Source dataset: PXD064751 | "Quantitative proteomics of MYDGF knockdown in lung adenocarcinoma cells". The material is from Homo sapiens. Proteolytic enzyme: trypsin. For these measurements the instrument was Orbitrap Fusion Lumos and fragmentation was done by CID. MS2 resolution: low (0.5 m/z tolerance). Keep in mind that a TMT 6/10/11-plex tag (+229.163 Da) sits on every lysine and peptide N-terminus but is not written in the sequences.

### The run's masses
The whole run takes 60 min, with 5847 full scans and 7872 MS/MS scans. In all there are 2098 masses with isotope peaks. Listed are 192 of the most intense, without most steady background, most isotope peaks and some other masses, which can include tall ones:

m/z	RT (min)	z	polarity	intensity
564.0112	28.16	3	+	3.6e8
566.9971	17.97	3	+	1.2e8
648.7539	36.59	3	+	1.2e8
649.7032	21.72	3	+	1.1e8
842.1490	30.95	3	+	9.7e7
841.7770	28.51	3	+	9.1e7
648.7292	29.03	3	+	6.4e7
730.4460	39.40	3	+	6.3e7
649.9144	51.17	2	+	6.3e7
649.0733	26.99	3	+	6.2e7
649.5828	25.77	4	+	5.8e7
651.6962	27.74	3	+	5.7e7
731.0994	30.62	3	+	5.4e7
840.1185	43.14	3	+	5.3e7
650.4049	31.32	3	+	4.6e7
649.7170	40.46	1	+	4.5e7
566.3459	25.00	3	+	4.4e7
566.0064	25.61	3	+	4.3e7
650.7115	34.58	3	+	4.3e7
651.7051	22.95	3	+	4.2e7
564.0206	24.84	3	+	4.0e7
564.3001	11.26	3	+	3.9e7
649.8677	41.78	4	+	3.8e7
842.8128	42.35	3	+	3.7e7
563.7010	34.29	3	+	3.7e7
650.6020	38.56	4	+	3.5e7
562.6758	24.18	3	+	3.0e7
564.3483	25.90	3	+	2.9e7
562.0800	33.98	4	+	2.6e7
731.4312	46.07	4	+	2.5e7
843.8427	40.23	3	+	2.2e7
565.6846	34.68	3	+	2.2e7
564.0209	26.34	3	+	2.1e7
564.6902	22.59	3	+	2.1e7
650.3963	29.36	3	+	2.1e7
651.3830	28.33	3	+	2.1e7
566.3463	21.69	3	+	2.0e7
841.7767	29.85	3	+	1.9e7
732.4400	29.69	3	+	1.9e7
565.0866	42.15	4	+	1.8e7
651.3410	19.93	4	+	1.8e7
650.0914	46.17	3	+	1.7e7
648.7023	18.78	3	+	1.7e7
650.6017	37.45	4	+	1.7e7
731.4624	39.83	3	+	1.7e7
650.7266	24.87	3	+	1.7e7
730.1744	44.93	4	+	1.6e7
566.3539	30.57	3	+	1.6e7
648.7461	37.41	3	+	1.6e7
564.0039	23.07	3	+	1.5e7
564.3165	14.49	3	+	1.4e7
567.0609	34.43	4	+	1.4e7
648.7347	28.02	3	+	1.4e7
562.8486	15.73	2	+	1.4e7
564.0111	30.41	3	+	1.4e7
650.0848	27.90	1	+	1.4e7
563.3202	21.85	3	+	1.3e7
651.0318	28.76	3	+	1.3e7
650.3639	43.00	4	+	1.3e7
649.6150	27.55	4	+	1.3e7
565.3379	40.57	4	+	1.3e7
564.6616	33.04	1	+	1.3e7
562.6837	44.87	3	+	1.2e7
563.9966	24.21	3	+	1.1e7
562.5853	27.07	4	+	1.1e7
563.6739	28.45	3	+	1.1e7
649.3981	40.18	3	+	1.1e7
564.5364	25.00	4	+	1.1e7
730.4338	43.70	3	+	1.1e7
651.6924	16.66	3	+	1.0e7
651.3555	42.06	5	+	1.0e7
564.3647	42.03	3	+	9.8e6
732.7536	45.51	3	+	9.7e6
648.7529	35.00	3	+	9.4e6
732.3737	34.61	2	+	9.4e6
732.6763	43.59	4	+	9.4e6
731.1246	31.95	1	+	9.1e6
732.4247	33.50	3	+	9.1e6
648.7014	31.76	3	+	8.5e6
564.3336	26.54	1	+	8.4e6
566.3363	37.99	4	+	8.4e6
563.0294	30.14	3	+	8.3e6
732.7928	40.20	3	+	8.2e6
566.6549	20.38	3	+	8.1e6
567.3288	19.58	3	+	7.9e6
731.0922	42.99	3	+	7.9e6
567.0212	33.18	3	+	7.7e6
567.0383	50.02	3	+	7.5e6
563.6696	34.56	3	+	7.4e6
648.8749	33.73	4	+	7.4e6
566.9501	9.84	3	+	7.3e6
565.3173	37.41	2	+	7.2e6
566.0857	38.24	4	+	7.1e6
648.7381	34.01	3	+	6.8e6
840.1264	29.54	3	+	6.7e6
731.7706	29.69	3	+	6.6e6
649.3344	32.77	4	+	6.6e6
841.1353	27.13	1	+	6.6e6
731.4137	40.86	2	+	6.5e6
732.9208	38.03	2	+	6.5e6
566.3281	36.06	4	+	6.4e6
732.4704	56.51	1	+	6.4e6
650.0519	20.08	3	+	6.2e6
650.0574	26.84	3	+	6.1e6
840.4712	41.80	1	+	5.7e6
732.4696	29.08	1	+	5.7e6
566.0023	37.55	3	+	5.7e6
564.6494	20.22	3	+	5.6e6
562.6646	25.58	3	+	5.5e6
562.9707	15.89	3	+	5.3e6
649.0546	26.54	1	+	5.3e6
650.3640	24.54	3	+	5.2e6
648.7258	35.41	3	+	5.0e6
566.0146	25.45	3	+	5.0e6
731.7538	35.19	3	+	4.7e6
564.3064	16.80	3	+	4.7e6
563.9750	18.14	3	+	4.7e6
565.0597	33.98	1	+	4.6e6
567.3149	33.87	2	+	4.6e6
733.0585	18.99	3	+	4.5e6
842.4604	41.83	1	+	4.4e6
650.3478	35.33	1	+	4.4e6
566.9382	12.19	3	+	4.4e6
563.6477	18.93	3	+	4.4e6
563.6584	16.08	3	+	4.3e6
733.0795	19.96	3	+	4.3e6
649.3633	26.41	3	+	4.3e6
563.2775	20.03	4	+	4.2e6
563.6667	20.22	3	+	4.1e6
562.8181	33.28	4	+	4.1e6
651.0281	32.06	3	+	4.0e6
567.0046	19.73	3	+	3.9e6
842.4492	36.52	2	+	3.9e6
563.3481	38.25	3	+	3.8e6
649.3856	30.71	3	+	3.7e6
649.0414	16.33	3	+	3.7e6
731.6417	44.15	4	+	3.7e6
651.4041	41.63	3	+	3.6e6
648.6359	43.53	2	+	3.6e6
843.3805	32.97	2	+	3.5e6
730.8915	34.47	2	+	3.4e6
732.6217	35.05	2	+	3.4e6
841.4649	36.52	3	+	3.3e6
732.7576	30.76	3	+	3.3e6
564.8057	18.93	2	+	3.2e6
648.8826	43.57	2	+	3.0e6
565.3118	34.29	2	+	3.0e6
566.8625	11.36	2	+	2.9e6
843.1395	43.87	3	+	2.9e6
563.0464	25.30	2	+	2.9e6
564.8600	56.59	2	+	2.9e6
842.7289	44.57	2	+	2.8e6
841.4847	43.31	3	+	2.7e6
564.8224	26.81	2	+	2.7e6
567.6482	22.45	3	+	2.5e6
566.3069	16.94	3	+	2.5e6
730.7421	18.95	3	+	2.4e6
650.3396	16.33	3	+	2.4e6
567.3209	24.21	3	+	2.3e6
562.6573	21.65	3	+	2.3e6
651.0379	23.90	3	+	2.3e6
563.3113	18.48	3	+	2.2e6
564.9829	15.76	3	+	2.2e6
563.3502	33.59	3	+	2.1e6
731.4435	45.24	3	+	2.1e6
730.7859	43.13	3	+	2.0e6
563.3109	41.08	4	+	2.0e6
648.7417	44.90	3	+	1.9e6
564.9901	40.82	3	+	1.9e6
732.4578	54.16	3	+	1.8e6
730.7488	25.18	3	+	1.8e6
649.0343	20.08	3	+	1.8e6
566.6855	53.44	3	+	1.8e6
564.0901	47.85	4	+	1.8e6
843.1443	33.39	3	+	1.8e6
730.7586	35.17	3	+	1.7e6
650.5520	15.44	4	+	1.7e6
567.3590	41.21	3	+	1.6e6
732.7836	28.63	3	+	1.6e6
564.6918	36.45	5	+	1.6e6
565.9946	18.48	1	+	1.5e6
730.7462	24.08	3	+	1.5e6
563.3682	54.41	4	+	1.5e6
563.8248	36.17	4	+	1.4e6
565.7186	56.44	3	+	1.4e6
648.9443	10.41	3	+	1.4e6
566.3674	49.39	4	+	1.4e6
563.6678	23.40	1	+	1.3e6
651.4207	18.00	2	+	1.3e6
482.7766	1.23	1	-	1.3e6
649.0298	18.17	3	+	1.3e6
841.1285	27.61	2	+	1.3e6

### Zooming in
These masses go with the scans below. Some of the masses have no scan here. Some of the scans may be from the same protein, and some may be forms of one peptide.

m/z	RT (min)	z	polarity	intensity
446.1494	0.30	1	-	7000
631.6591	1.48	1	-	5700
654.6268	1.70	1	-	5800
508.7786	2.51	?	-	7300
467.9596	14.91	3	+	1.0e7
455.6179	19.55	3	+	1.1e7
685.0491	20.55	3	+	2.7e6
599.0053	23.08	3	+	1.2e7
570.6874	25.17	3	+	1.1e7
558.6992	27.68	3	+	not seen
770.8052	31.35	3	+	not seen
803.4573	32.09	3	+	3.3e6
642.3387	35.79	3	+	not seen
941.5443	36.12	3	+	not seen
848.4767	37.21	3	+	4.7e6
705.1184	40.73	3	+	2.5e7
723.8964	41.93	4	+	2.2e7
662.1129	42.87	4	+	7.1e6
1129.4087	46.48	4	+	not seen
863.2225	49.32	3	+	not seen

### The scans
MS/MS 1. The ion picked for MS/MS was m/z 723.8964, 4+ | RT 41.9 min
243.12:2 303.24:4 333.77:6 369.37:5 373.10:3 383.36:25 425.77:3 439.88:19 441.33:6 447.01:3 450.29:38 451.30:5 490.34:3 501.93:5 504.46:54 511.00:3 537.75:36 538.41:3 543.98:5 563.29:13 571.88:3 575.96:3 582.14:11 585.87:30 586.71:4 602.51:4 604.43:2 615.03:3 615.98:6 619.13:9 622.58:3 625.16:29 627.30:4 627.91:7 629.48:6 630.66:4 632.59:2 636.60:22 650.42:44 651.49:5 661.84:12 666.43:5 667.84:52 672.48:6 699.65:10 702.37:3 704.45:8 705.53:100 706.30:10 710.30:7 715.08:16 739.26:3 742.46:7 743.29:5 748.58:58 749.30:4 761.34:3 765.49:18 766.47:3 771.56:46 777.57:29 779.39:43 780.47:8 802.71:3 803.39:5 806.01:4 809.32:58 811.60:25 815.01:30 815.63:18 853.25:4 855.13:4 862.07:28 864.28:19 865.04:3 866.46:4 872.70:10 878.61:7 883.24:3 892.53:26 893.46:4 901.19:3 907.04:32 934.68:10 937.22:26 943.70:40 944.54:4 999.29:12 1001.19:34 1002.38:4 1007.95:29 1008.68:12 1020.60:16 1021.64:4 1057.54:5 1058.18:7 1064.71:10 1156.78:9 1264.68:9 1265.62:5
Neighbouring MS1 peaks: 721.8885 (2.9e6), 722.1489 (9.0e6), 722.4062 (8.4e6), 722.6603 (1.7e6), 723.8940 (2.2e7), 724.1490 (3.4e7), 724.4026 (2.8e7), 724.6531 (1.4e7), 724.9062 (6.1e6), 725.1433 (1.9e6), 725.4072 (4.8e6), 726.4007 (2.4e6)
Explained peaks:
- b14^3+, 705.53
- b15^3+, 748.58
- b7^2+, 504.46
- b13^3+, 667.84
- y5, 650.42
- y6, 779.39
- y13^2+, 943.70
- y3, 450.29
- b13^2+, 1001.19
- b19^3+, 907.04
- b10^2+, 815.01
- b8^2+, 585.87
- b12^3+, 625.16
- y14^2+, 1007.95
- b16^3+, 777.57
- y12^2+, 862.07
- y7, 892.53
- b12^2+, 937.22
- y11^2+, 811.60
- b5^2+, 383.36
- b9^2+, 636.60
- b18^3+ or b11-NH3^2+, 864.28
- b6^2+, 439.88
- b5, 765.49
- y8, 1020.60
- y4, 563.29
- y14-H2O^2+, 999.29
- b11^3+, 582.14
- b11^2+, 872.70
- y13-H2O^2+, 934.68
- y15^2+, 1064.71
- y10, 1264.68
- b16-H2O^2+, 1156.78
- y6 iso1, 780.47
- b6, 878.61
- b4^2+, 333.77
- b4, 666.43
- y3 iso1, 451.30
- y5 iso1, 651.49
- y10 iso1, 1265.62
- y8 iso1, 1021.64
- y2, 303.24
- y7 iso1, 893.46
- b5 iso1, 766.47
Potential peptides:
  HVAEVLEYTKDEQLESLFQR (prob. 0.99)
Protein: Eukaryotic translation initiation factor 2 subunit 1 (EIF2S1, P05198)

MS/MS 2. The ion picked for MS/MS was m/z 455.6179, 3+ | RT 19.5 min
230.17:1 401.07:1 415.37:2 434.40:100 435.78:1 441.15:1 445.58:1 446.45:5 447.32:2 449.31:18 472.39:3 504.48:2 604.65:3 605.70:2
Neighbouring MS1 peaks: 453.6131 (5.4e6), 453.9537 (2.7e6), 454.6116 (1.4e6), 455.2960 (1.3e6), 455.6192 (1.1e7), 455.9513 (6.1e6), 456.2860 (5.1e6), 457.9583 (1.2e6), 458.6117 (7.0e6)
Explained peaks: -
Potential peptides: unassigned

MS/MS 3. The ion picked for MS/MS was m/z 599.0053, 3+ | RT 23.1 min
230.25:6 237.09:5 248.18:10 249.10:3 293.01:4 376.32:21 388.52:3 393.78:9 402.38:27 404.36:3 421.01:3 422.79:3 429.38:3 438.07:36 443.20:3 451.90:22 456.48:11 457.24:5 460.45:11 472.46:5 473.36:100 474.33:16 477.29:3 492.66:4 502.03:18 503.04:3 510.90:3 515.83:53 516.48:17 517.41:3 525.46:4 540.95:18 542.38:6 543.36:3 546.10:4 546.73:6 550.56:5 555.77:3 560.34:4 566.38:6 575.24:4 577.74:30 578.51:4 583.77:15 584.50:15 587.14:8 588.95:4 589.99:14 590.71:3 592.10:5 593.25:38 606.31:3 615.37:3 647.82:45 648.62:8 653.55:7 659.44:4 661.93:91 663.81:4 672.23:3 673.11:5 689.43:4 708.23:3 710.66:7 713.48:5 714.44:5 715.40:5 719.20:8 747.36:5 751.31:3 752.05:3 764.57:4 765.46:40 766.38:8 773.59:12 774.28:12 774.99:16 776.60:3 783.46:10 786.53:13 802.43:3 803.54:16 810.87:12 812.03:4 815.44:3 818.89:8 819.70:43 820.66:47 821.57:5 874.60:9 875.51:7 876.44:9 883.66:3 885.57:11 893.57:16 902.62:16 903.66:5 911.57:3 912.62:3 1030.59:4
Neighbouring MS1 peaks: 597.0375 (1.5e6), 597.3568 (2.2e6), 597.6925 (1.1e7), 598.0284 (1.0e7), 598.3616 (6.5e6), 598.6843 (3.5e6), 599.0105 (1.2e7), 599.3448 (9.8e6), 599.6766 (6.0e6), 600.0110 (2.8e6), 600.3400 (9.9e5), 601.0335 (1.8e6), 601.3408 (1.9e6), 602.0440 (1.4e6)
Explained peaks:
- y2, 473.36
- b9^2+, 661.93
- b7^2+, 515.83
- y4, 765.46
- precursor-H2O^3+, 593.25
- b5^2+, 402.38
- b6^2+, 451.90
- y1, 376.32
- b5, 803.54
- y5, 893.57
- y2 iso1, 474.33
- b6, 902.62
- y3-H2O, 584.50
- b5-NH3, 786.53
- b6-NH3, 885.57
- y5-NH3, 876.44
- y4 iso1, 766.38
- b3, 542.38
- b6 iso1, 903.66
- b4, 689.43
- b7, 1030.59
Potential peptides:
  RGVFNVQM[Dioxidation]EPK (prob. 0.90)
Protein: Eukaryotic translation initiation factor 2 subunit 1 (EIF2S1, P05198)

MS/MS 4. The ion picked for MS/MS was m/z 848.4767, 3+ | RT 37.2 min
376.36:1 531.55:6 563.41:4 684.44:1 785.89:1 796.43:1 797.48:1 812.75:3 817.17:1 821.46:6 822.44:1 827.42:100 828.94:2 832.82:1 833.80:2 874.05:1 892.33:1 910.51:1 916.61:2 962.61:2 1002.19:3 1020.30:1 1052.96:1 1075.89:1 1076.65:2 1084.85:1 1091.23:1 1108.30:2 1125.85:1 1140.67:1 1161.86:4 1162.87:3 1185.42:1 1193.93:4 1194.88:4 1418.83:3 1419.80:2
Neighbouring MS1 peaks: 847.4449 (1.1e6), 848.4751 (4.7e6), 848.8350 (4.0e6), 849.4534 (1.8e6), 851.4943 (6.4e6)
Explained peaks:
- y6^2+, 563.41
- b10, 1418.83
- b10 iso1, 1419.80
- y15^2+, 1108.30
Potential peptides:
  VINQILTEM[Dioxidation]DGM[Oxidation]STKK (prob. 0.40)
  another sequence or form (prob. 0.60)
Protein: Transitional endoplasmic reticulum ATPase (VCP, P55072), if the peptide is right

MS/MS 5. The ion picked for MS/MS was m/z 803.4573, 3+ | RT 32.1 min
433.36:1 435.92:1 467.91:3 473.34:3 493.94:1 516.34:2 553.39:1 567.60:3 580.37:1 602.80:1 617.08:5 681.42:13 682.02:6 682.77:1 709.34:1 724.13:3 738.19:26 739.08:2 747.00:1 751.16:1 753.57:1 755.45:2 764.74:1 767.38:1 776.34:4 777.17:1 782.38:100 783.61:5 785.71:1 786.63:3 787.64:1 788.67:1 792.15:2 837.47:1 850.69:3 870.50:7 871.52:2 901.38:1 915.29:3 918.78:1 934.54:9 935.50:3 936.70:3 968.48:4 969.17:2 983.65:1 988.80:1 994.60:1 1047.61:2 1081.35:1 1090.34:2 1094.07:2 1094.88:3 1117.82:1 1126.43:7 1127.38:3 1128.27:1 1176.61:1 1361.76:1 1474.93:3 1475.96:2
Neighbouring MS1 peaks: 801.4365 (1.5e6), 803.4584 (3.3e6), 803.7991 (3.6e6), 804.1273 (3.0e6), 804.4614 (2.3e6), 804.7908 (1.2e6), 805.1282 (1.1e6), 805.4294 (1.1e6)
Explained peaks:
- b9^2+, 738.19
- b8^2+, 681.42
- y7, 934.54
- b7^2+, 617.08
- b13^2+, 915.29
- b2, 473.34
- y7 iso1, 935.50
- y7^2+, 467.91
- b6^2+, 567.60
- b12^2+, 850.69
- b9, 1474.93
- b10^2+, 786.63
- b9 iso1, 1475.96
Potential peptides:
  QDVGKFVELPGAEM[Oxidation]GK (prob. 0.99)
Protein: Bifunctional glutamate/proline--tRNA ligase (EPRS1, P07814)

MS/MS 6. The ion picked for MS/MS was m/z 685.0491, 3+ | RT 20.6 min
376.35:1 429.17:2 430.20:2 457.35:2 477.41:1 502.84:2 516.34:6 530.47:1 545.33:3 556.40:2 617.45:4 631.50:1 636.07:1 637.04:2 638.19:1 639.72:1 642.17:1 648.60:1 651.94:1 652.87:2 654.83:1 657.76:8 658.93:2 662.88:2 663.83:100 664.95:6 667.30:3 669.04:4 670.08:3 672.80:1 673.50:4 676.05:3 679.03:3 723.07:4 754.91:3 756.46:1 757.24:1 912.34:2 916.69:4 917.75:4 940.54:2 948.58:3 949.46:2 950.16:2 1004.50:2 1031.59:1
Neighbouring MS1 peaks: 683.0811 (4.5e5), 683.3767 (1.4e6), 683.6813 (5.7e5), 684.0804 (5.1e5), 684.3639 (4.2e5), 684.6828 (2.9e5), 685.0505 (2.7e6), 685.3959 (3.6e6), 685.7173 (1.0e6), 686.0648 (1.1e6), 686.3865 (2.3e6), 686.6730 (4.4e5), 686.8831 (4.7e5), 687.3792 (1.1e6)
Explained peaks: -
Potential peptides: none found

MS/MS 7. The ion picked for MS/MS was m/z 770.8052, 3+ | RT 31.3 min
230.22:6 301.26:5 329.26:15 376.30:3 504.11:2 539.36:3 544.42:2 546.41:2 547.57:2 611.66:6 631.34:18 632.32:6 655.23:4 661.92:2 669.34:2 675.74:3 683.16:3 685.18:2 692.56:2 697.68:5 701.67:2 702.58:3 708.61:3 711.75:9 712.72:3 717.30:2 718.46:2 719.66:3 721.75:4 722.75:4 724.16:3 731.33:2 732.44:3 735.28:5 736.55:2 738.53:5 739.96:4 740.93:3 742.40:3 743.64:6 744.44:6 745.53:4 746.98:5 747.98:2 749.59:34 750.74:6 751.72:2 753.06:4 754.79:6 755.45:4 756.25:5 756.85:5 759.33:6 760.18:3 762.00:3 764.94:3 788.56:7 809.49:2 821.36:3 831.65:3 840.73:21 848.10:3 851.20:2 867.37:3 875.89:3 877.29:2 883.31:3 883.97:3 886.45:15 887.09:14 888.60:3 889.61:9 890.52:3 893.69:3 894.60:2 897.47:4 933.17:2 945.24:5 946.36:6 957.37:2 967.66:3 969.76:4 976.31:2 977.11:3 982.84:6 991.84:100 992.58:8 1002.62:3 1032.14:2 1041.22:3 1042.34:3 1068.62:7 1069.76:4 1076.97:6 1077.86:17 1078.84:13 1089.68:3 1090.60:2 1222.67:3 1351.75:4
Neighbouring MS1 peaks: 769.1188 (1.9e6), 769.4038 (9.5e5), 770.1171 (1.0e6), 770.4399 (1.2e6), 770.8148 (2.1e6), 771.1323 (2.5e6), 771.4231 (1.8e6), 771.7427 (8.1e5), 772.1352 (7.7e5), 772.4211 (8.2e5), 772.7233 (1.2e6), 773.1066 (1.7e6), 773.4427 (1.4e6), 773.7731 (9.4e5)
Explained peaks:
- y14^2+, 991.84
- b11^2+, 840.73
- y4, 631.34
- y12^2+, 886.45
- b1, 329.26
- b9^2+, 711.75
- y6, 889.61
- y4 iso1, 632.32
- a1, 301.26
- y8, 1089.68
- y7, 1002.62
- b3, 539.36
- y6 iso1, 890.52
- y1, 376.30
- y8 iso1, 1090.60
Potential peptides:
  VPIPVKESIEEPSAK (prob. 0.98)
Protein: U5 small nuclear ribonucleoprotein 200 kDa helicase (SNRNP200, O75643)

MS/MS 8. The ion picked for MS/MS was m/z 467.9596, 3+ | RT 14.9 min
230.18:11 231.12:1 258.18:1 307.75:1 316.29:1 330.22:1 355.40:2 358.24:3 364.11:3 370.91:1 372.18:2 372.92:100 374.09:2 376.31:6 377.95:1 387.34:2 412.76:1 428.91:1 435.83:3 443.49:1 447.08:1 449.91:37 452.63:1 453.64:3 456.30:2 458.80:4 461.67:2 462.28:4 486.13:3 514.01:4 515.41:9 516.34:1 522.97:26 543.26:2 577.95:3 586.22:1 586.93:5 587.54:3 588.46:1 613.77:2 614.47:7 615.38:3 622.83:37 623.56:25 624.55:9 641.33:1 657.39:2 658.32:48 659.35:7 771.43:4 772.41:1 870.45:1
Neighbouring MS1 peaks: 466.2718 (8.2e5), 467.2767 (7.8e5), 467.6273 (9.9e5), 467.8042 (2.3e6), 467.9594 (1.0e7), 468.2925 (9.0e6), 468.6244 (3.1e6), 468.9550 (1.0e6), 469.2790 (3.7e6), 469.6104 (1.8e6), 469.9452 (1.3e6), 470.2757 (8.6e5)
Explained peaks:
- y4^2+, 372.92
- b4, 658.32
- y6-H2O^2+, 449.91
- y7^2+, 522.97
- a3 or y2-NH3, 515.41
- b4 iso1, 659.35
- y3-NH3, 614.47
- y1, 376.31
- b5, 771.43
- y6^2+, 458.80
- b6^2+, 435.83
- y3-NH3 iso1, 615.38
- b5 iso1, 772.41
Potential peptides:
  QQGDLVRK (prob. 0.99)
Protein: Glycine--tRNA ligase (GARS1, P41250)

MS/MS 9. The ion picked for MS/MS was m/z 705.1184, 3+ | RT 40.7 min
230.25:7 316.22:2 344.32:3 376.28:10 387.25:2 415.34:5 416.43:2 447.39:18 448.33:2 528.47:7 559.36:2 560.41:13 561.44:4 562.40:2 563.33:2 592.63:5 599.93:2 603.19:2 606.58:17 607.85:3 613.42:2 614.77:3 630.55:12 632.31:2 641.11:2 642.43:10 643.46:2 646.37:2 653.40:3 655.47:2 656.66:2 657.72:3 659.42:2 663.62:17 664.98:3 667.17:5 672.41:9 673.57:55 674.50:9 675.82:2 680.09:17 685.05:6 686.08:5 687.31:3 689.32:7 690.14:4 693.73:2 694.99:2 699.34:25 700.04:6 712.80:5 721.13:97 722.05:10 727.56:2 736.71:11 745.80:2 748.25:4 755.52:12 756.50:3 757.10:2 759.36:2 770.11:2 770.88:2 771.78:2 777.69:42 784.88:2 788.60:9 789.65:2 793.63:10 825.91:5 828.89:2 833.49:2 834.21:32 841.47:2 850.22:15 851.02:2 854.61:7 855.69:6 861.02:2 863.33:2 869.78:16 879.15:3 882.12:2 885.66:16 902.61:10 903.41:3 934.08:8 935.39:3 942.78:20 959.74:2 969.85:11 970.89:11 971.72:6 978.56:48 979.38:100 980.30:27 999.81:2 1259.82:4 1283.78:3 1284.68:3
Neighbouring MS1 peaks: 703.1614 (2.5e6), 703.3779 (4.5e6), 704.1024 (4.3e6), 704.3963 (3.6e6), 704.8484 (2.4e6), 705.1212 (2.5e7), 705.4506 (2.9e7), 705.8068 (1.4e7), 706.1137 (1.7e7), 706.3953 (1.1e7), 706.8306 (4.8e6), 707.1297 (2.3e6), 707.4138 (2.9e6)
Explained peaks:
- b9^2+, 721.13
- y4, 673.57
- b10^2+, 777.69
- b11^2+, 834.21
- precursor-H2O^3+, 699.34
- y2, 447.39
- y8^2+, 680.09
- b7^2+, 606.58
- b8^2+, 663.62
- b12^2+, 869.78
- y12^2+, 885.66
- y11^2+, 850.22
- y3, 560.41
- b5, 755.52
- y7^2+, 630.55
- y9^2+, 736.71
- y10^2+, 793.63
- y1, 376.28
- b4, 642.43
- y6, 902.61
- y5, 788.60
- y4 iso1, 674.50
- b3, 528.47
- b6, 854.61
- b2, 415.34
- y7, 1259.82
- y3 iso1, 561.44
- b5 iso1, 756.50
- b1, 344.32
- y6 iso1, 903.41
- b4 iso1, 643.46
- y2 iso1, 448.33
- a2, 387.25
- y5 iso1, 789.65
- b2 iso1, 416.43
Potential peptides:
  NALNIVKNDLIAK (prob. 0.99)
Protein: C-Jun-amino-terminal kinase-interacting protein 4 (SPAG9, O60271)

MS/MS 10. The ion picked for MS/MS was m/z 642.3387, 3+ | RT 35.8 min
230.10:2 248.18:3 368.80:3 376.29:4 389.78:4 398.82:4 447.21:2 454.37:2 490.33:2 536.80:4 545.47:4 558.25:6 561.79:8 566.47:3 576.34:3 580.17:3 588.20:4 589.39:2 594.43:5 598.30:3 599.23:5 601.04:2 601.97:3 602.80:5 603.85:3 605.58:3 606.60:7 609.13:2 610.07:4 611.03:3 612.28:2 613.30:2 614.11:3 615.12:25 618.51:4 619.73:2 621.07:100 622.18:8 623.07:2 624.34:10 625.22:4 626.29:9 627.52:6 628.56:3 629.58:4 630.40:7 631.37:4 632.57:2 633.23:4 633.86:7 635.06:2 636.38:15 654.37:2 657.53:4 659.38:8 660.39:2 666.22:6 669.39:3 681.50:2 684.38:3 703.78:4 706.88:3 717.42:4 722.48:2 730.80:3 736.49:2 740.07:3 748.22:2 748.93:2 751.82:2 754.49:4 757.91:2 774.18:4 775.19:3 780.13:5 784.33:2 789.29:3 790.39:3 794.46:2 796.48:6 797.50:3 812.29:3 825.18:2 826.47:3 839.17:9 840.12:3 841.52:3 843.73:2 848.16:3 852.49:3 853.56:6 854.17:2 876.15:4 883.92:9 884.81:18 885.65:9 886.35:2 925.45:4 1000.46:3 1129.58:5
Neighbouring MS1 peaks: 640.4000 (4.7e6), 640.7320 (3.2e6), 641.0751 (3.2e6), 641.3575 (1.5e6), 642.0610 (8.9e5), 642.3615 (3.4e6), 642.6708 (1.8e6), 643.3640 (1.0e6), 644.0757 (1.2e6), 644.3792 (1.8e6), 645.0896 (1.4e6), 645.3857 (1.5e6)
Explained peaks:
- y5, 659.38
- y4, 558.25
- b5, 853.56
- y6, 796.48
- b7, 1129.58
- y7, 925.45
- b4, 754.49
- b6, 1000.46
- y6 iso1, 797.50
- b2, 490.33
- y5 iso1, 660.39
Potential peptides:
  IM[Oxidation]YTVFEHTFHVR (prob. 0.99)
Protein: Glycine--tRNA ligase (GARS1, P41250)

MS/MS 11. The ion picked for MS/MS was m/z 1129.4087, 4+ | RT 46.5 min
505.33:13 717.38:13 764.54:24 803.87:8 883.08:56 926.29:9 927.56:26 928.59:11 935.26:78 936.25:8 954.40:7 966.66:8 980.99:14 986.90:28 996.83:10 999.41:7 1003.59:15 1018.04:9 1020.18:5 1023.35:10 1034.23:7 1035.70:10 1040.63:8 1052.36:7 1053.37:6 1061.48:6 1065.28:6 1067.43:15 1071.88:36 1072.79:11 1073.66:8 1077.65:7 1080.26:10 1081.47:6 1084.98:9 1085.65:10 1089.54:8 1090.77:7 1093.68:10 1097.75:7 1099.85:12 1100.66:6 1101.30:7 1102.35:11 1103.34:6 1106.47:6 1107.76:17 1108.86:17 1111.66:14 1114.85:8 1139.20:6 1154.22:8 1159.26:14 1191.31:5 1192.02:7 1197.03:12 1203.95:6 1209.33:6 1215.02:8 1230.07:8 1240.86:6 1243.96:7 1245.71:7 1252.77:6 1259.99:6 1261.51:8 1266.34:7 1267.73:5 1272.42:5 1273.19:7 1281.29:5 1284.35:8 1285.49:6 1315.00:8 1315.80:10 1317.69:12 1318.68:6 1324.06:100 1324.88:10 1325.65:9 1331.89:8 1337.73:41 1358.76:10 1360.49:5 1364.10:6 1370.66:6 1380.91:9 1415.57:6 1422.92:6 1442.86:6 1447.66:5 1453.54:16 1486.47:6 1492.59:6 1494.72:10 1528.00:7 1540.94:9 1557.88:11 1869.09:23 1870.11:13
Explained peaks:
- y21^2+, 1324.06
- b15^2+, 935.26
- y21^3+, 883.08
- b34^3+, 1337.73
- b25^3+, 986.90
- y6, 927.56
- b12^2+, 764.54
- b15, 1869.09
- b29^3+, 1159.26
- b15 iso1, 1870.11
- y2, 505.33
- y4, 717.38
- b30^3+, 1197.03
- y6 iso1, 928.59
- y11, 1557.88
- b10, 1315.80
- y24^3+, 996.83
- y24^2+, 1494.72
- y11-NH3, 1540.94
- y21-H2O^2+, 1315.00
- y7, 1040.63
- b12, 1528.00
Potential peptides:
  NVFIIGATNRPDIIDPAILRPGRLDQLIYIPLPDEK (prob. 0.90)
Protein: Transitional endoplasmic reticulum ATPase (VCP, P55072)

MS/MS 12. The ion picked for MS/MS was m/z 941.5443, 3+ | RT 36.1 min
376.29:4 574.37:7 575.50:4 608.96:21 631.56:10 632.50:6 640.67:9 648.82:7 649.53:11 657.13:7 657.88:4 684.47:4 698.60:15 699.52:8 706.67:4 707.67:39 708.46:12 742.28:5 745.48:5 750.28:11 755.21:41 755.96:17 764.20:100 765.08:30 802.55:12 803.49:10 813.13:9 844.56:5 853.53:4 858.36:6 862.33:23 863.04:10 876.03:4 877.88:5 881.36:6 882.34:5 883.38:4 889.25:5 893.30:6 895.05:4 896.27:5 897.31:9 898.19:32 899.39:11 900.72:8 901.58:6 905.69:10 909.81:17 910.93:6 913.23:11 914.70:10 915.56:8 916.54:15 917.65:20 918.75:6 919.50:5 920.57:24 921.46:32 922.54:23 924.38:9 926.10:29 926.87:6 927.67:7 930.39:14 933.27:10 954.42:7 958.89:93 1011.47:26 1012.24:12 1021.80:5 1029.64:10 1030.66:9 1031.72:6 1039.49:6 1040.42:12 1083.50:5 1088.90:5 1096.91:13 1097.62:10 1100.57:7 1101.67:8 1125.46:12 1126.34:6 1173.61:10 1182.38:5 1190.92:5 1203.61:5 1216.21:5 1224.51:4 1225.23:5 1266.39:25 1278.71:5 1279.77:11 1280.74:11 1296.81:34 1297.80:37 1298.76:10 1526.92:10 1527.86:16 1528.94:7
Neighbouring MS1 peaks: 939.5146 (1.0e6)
Explained peaks:
- b9^2+, 764.20
- b8^2+, 707.67
- y11, 1296.81
- b14^2+ or y8-H2O, 1011.47
- b11^2+, 862.33
- y7, 916.54
- b16^2+, 1096.91
- b17^2+, 1125.46
- y6, 802.55
- y8, 1029.64
- b9, 1526.92
- y4, 631.56
- b18^2+, 1173.61
- y11^2+, 648.82
- y3, 574.37
- y9, 1100.57
- b15^2+, 1039.49
- y5, 745.48
- y1, 376.29
Potential peptides:
  AKNTFYETLPVAINGNGPTK (prob. 0.99)
Protein: Procollagen-lysine,2-oxoglutarate 5-dioxygenase 2 (PLOD2, O00469)

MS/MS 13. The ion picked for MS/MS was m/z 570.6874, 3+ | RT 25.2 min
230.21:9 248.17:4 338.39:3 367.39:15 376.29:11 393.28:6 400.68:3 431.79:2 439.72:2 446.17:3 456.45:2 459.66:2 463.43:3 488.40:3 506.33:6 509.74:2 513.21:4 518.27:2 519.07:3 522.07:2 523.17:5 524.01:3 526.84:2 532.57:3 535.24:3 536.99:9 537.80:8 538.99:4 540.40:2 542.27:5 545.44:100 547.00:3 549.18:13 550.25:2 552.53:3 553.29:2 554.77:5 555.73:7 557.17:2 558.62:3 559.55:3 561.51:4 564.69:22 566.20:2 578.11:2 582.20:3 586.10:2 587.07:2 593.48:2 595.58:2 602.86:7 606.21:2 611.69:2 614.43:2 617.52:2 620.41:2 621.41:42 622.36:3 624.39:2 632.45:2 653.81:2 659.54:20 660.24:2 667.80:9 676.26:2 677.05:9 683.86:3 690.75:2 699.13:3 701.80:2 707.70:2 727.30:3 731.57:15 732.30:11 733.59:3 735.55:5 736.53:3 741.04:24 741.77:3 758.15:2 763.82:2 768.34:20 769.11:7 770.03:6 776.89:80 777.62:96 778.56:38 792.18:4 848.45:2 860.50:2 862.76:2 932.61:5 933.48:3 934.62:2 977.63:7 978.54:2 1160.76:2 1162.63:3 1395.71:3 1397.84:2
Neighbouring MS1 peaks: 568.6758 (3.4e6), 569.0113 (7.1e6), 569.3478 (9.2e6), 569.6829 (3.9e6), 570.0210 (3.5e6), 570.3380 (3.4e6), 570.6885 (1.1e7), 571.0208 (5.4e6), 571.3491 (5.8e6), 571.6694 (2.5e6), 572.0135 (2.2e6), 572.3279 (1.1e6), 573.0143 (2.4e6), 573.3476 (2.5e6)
Explained peaks:
- y5^2+, 545.44
- b3, 621.41
- precursor-H2O^3+, 564.69
- y2^2+, 367.39
- y1, 376.29
- b7^2+, 667.80
- y6^2+, 602.86
- b6, 977.63
- b2, 506.33
- b1, 393.28
- b4, 735.55
- y2, 733.59
- b3 iso1, 622.36
- b4 iso1, 736.53
- b5, 848.45
- b6 iso1, 978.54
Potential peptides:
  YIDNLEKK (prob. 0.99)
Protein: Integrin alpha-6 (ITGA6, P23229)

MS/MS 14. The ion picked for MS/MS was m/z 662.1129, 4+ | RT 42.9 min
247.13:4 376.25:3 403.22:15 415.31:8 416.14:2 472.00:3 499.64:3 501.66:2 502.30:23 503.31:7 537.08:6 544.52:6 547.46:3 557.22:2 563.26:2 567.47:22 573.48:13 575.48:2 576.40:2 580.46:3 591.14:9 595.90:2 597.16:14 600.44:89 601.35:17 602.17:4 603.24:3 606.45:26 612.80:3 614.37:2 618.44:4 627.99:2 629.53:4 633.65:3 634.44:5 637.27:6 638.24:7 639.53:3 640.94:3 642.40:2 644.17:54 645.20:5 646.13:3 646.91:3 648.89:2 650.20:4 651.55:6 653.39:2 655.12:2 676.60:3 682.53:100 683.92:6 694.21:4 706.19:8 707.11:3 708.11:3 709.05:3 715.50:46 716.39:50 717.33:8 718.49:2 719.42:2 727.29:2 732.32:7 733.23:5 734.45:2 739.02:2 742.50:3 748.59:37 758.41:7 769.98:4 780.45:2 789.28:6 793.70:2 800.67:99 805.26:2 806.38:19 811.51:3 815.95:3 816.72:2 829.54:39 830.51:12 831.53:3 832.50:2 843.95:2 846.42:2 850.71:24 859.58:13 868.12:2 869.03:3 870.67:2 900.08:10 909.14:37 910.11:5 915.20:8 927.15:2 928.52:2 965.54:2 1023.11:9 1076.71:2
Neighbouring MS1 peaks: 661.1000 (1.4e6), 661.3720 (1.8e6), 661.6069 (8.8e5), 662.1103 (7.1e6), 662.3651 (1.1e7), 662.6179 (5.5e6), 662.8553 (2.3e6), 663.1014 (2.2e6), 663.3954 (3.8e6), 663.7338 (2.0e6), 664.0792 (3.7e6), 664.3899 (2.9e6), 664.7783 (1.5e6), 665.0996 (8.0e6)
Explained peaks: -
Potential peptides: unassigned

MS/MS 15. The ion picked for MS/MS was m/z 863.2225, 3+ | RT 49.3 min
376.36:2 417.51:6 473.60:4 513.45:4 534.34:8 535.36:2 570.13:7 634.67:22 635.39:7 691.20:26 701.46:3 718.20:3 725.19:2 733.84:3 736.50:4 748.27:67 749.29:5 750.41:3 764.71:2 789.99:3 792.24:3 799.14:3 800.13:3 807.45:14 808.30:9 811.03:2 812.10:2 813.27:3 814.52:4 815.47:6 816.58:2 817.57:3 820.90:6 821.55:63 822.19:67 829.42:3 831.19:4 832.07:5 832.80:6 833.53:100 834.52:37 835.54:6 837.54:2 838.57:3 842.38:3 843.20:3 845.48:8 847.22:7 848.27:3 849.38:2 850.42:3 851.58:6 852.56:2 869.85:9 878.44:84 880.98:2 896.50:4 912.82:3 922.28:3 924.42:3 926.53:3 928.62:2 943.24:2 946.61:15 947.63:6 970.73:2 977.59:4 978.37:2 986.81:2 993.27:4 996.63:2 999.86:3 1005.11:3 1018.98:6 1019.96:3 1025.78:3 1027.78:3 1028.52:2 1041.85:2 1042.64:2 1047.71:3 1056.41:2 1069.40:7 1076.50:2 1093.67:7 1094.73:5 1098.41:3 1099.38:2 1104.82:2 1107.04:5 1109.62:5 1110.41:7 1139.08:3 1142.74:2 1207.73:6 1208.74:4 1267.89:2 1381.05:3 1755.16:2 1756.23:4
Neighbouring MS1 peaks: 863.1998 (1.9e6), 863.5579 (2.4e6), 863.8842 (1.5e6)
Explained peaks:
- y6, 833.53
- b11^2+, 878.44
- b9^2+, 748.27
- b10^2+, 821.55
- y6 iso1, 834.52
- b8^2+, 691.20
- b7^2+, 634.67
- y7, 946.61
- b11-NH3^2+, 869.85
- y3, 534.34
- y8, 1093.67
- y4, 635.39
- y9, 1207.73
- y7 iso1, 947.63
- y6-H2O, 815.47
- y8 iso1, 1094.73
- y5, 736.50
- y9 iso1, 1208.74
- y13^2+, 838.57
- b8, 1381.05
- b14^2+, 1027.78
- b5, 1025.78
- b4, 912.82
- b11, 1755.16
- y3 iso1, 535.36
- y7-H2O, 928.62
- b7, 1267.89
- y1, 376.36
Potential peptides:
  LKLVLLELNFLPTTGTK (prob. 0.99)
Protein: 26S proteasome non-ATPase regulatory subunit 8 (PSMD8, P48556)

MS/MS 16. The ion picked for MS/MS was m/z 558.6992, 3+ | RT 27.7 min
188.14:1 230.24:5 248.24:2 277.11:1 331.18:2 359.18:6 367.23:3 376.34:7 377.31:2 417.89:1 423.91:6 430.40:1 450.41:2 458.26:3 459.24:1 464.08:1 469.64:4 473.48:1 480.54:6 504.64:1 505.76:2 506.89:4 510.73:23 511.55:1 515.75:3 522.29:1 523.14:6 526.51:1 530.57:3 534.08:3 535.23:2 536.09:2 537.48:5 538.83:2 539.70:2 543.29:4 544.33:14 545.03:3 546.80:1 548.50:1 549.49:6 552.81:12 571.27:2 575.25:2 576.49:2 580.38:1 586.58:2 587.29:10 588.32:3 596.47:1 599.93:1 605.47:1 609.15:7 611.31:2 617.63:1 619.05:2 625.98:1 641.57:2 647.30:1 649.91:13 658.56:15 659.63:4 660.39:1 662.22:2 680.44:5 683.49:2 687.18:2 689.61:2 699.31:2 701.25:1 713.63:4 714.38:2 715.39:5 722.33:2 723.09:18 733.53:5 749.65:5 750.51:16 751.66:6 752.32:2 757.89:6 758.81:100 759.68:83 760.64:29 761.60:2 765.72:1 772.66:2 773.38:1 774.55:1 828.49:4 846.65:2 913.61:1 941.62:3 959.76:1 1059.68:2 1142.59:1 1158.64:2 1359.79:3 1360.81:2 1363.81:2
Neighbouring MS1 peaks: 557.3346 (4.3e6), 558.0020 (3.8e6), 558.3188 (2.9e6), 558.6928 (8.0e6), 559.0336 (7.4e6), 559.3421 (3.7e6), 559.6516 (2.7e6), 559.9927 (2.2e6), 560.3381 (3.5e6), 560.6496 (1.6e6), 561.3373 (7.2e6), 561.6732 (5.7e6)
Explained peaks:
- y7^2+, 658.56
- y5^2+, 544.33
- b7^2+, 649.91
- precursor-H2O^3+, 552.81
- b3, 587.29
- y1, 376.34
- y6^2+, 609.15
- b1, 359.18
- y4^2+, 480.54
- y3^2+, 423.91
- y2, 733.53
- b4, 715.39
- b5, 828.49
- b2, 458.26
- b6, 941.62
- b3 iso1, 588.32
- y2^2+, 367.23
- a1, 331.18
- y1 iso1, 377.31
Potential peptides:
  EVEQLIKK (prob. 0.99)
Protein: Proteasome subunit alpha type-4 (PSMA4, P25789)

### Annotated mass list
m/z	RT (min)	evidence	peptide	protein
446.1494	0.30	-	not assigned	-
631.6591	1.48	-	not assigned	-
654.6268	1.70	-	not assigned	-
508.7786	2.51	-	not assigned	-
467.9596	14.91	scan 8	QQGDLVRK	GARS1
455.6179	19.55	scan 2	not assigned	-
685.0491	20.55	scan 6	not assigned	-
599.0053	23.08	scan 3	RGVFNVQM[Dioxidation]EPK	EIF2S1
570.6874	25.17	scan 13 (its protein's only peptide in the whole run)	YIDNLEKK	ITGA6 (rests on one peptide)
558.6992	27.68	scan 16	EVEQLIKK	PSMA4
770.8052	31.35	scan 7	VPIPVKESIEEPSAK	SNRNP200
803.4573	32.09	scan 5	QDVGKFVELPGAEM[Oxidation]GK	EPRS1
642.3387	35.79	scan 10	IM[Oxidation]YTVFEHTFHVR	GARS1
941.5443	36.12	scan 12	AKNTFYETLPVAINGNGPTK	PLOD2
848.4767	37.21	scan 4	VINQILTEM[Dioxidation]DGM[Oxidation]STKK (only a guess)	VCP, if the peptide is right
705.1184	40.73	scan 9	NALNIVKNDLIAK	SPAG9
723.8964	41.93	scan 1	HVAEVLEYTKDEQLESLFQR	EIF2S1
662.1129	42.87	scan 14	not assigned	-
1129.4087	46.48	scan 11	NVFIIGATNRPDIIDPAILRPGRLDQLIYIPLPDEK	VCP
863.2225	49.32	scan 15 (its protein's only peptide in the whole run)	LKLVLLELNFLPTTGTK	PSMD8 (rests on one peptide)

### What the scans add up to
- Scans 1 and 3: 2 peptides of Eukaryotic translation initiation factor 2 subunit 1 (EIF2S1, P05198). These scans cover residues 114-133 and 266-276 of its 315 residues.
- Scans 8 and 10: 2 peptides of Glycine--tRNA ligase (GARS1, P41250). These scans cover residues 73-80 and 584-596 of its 739 residues.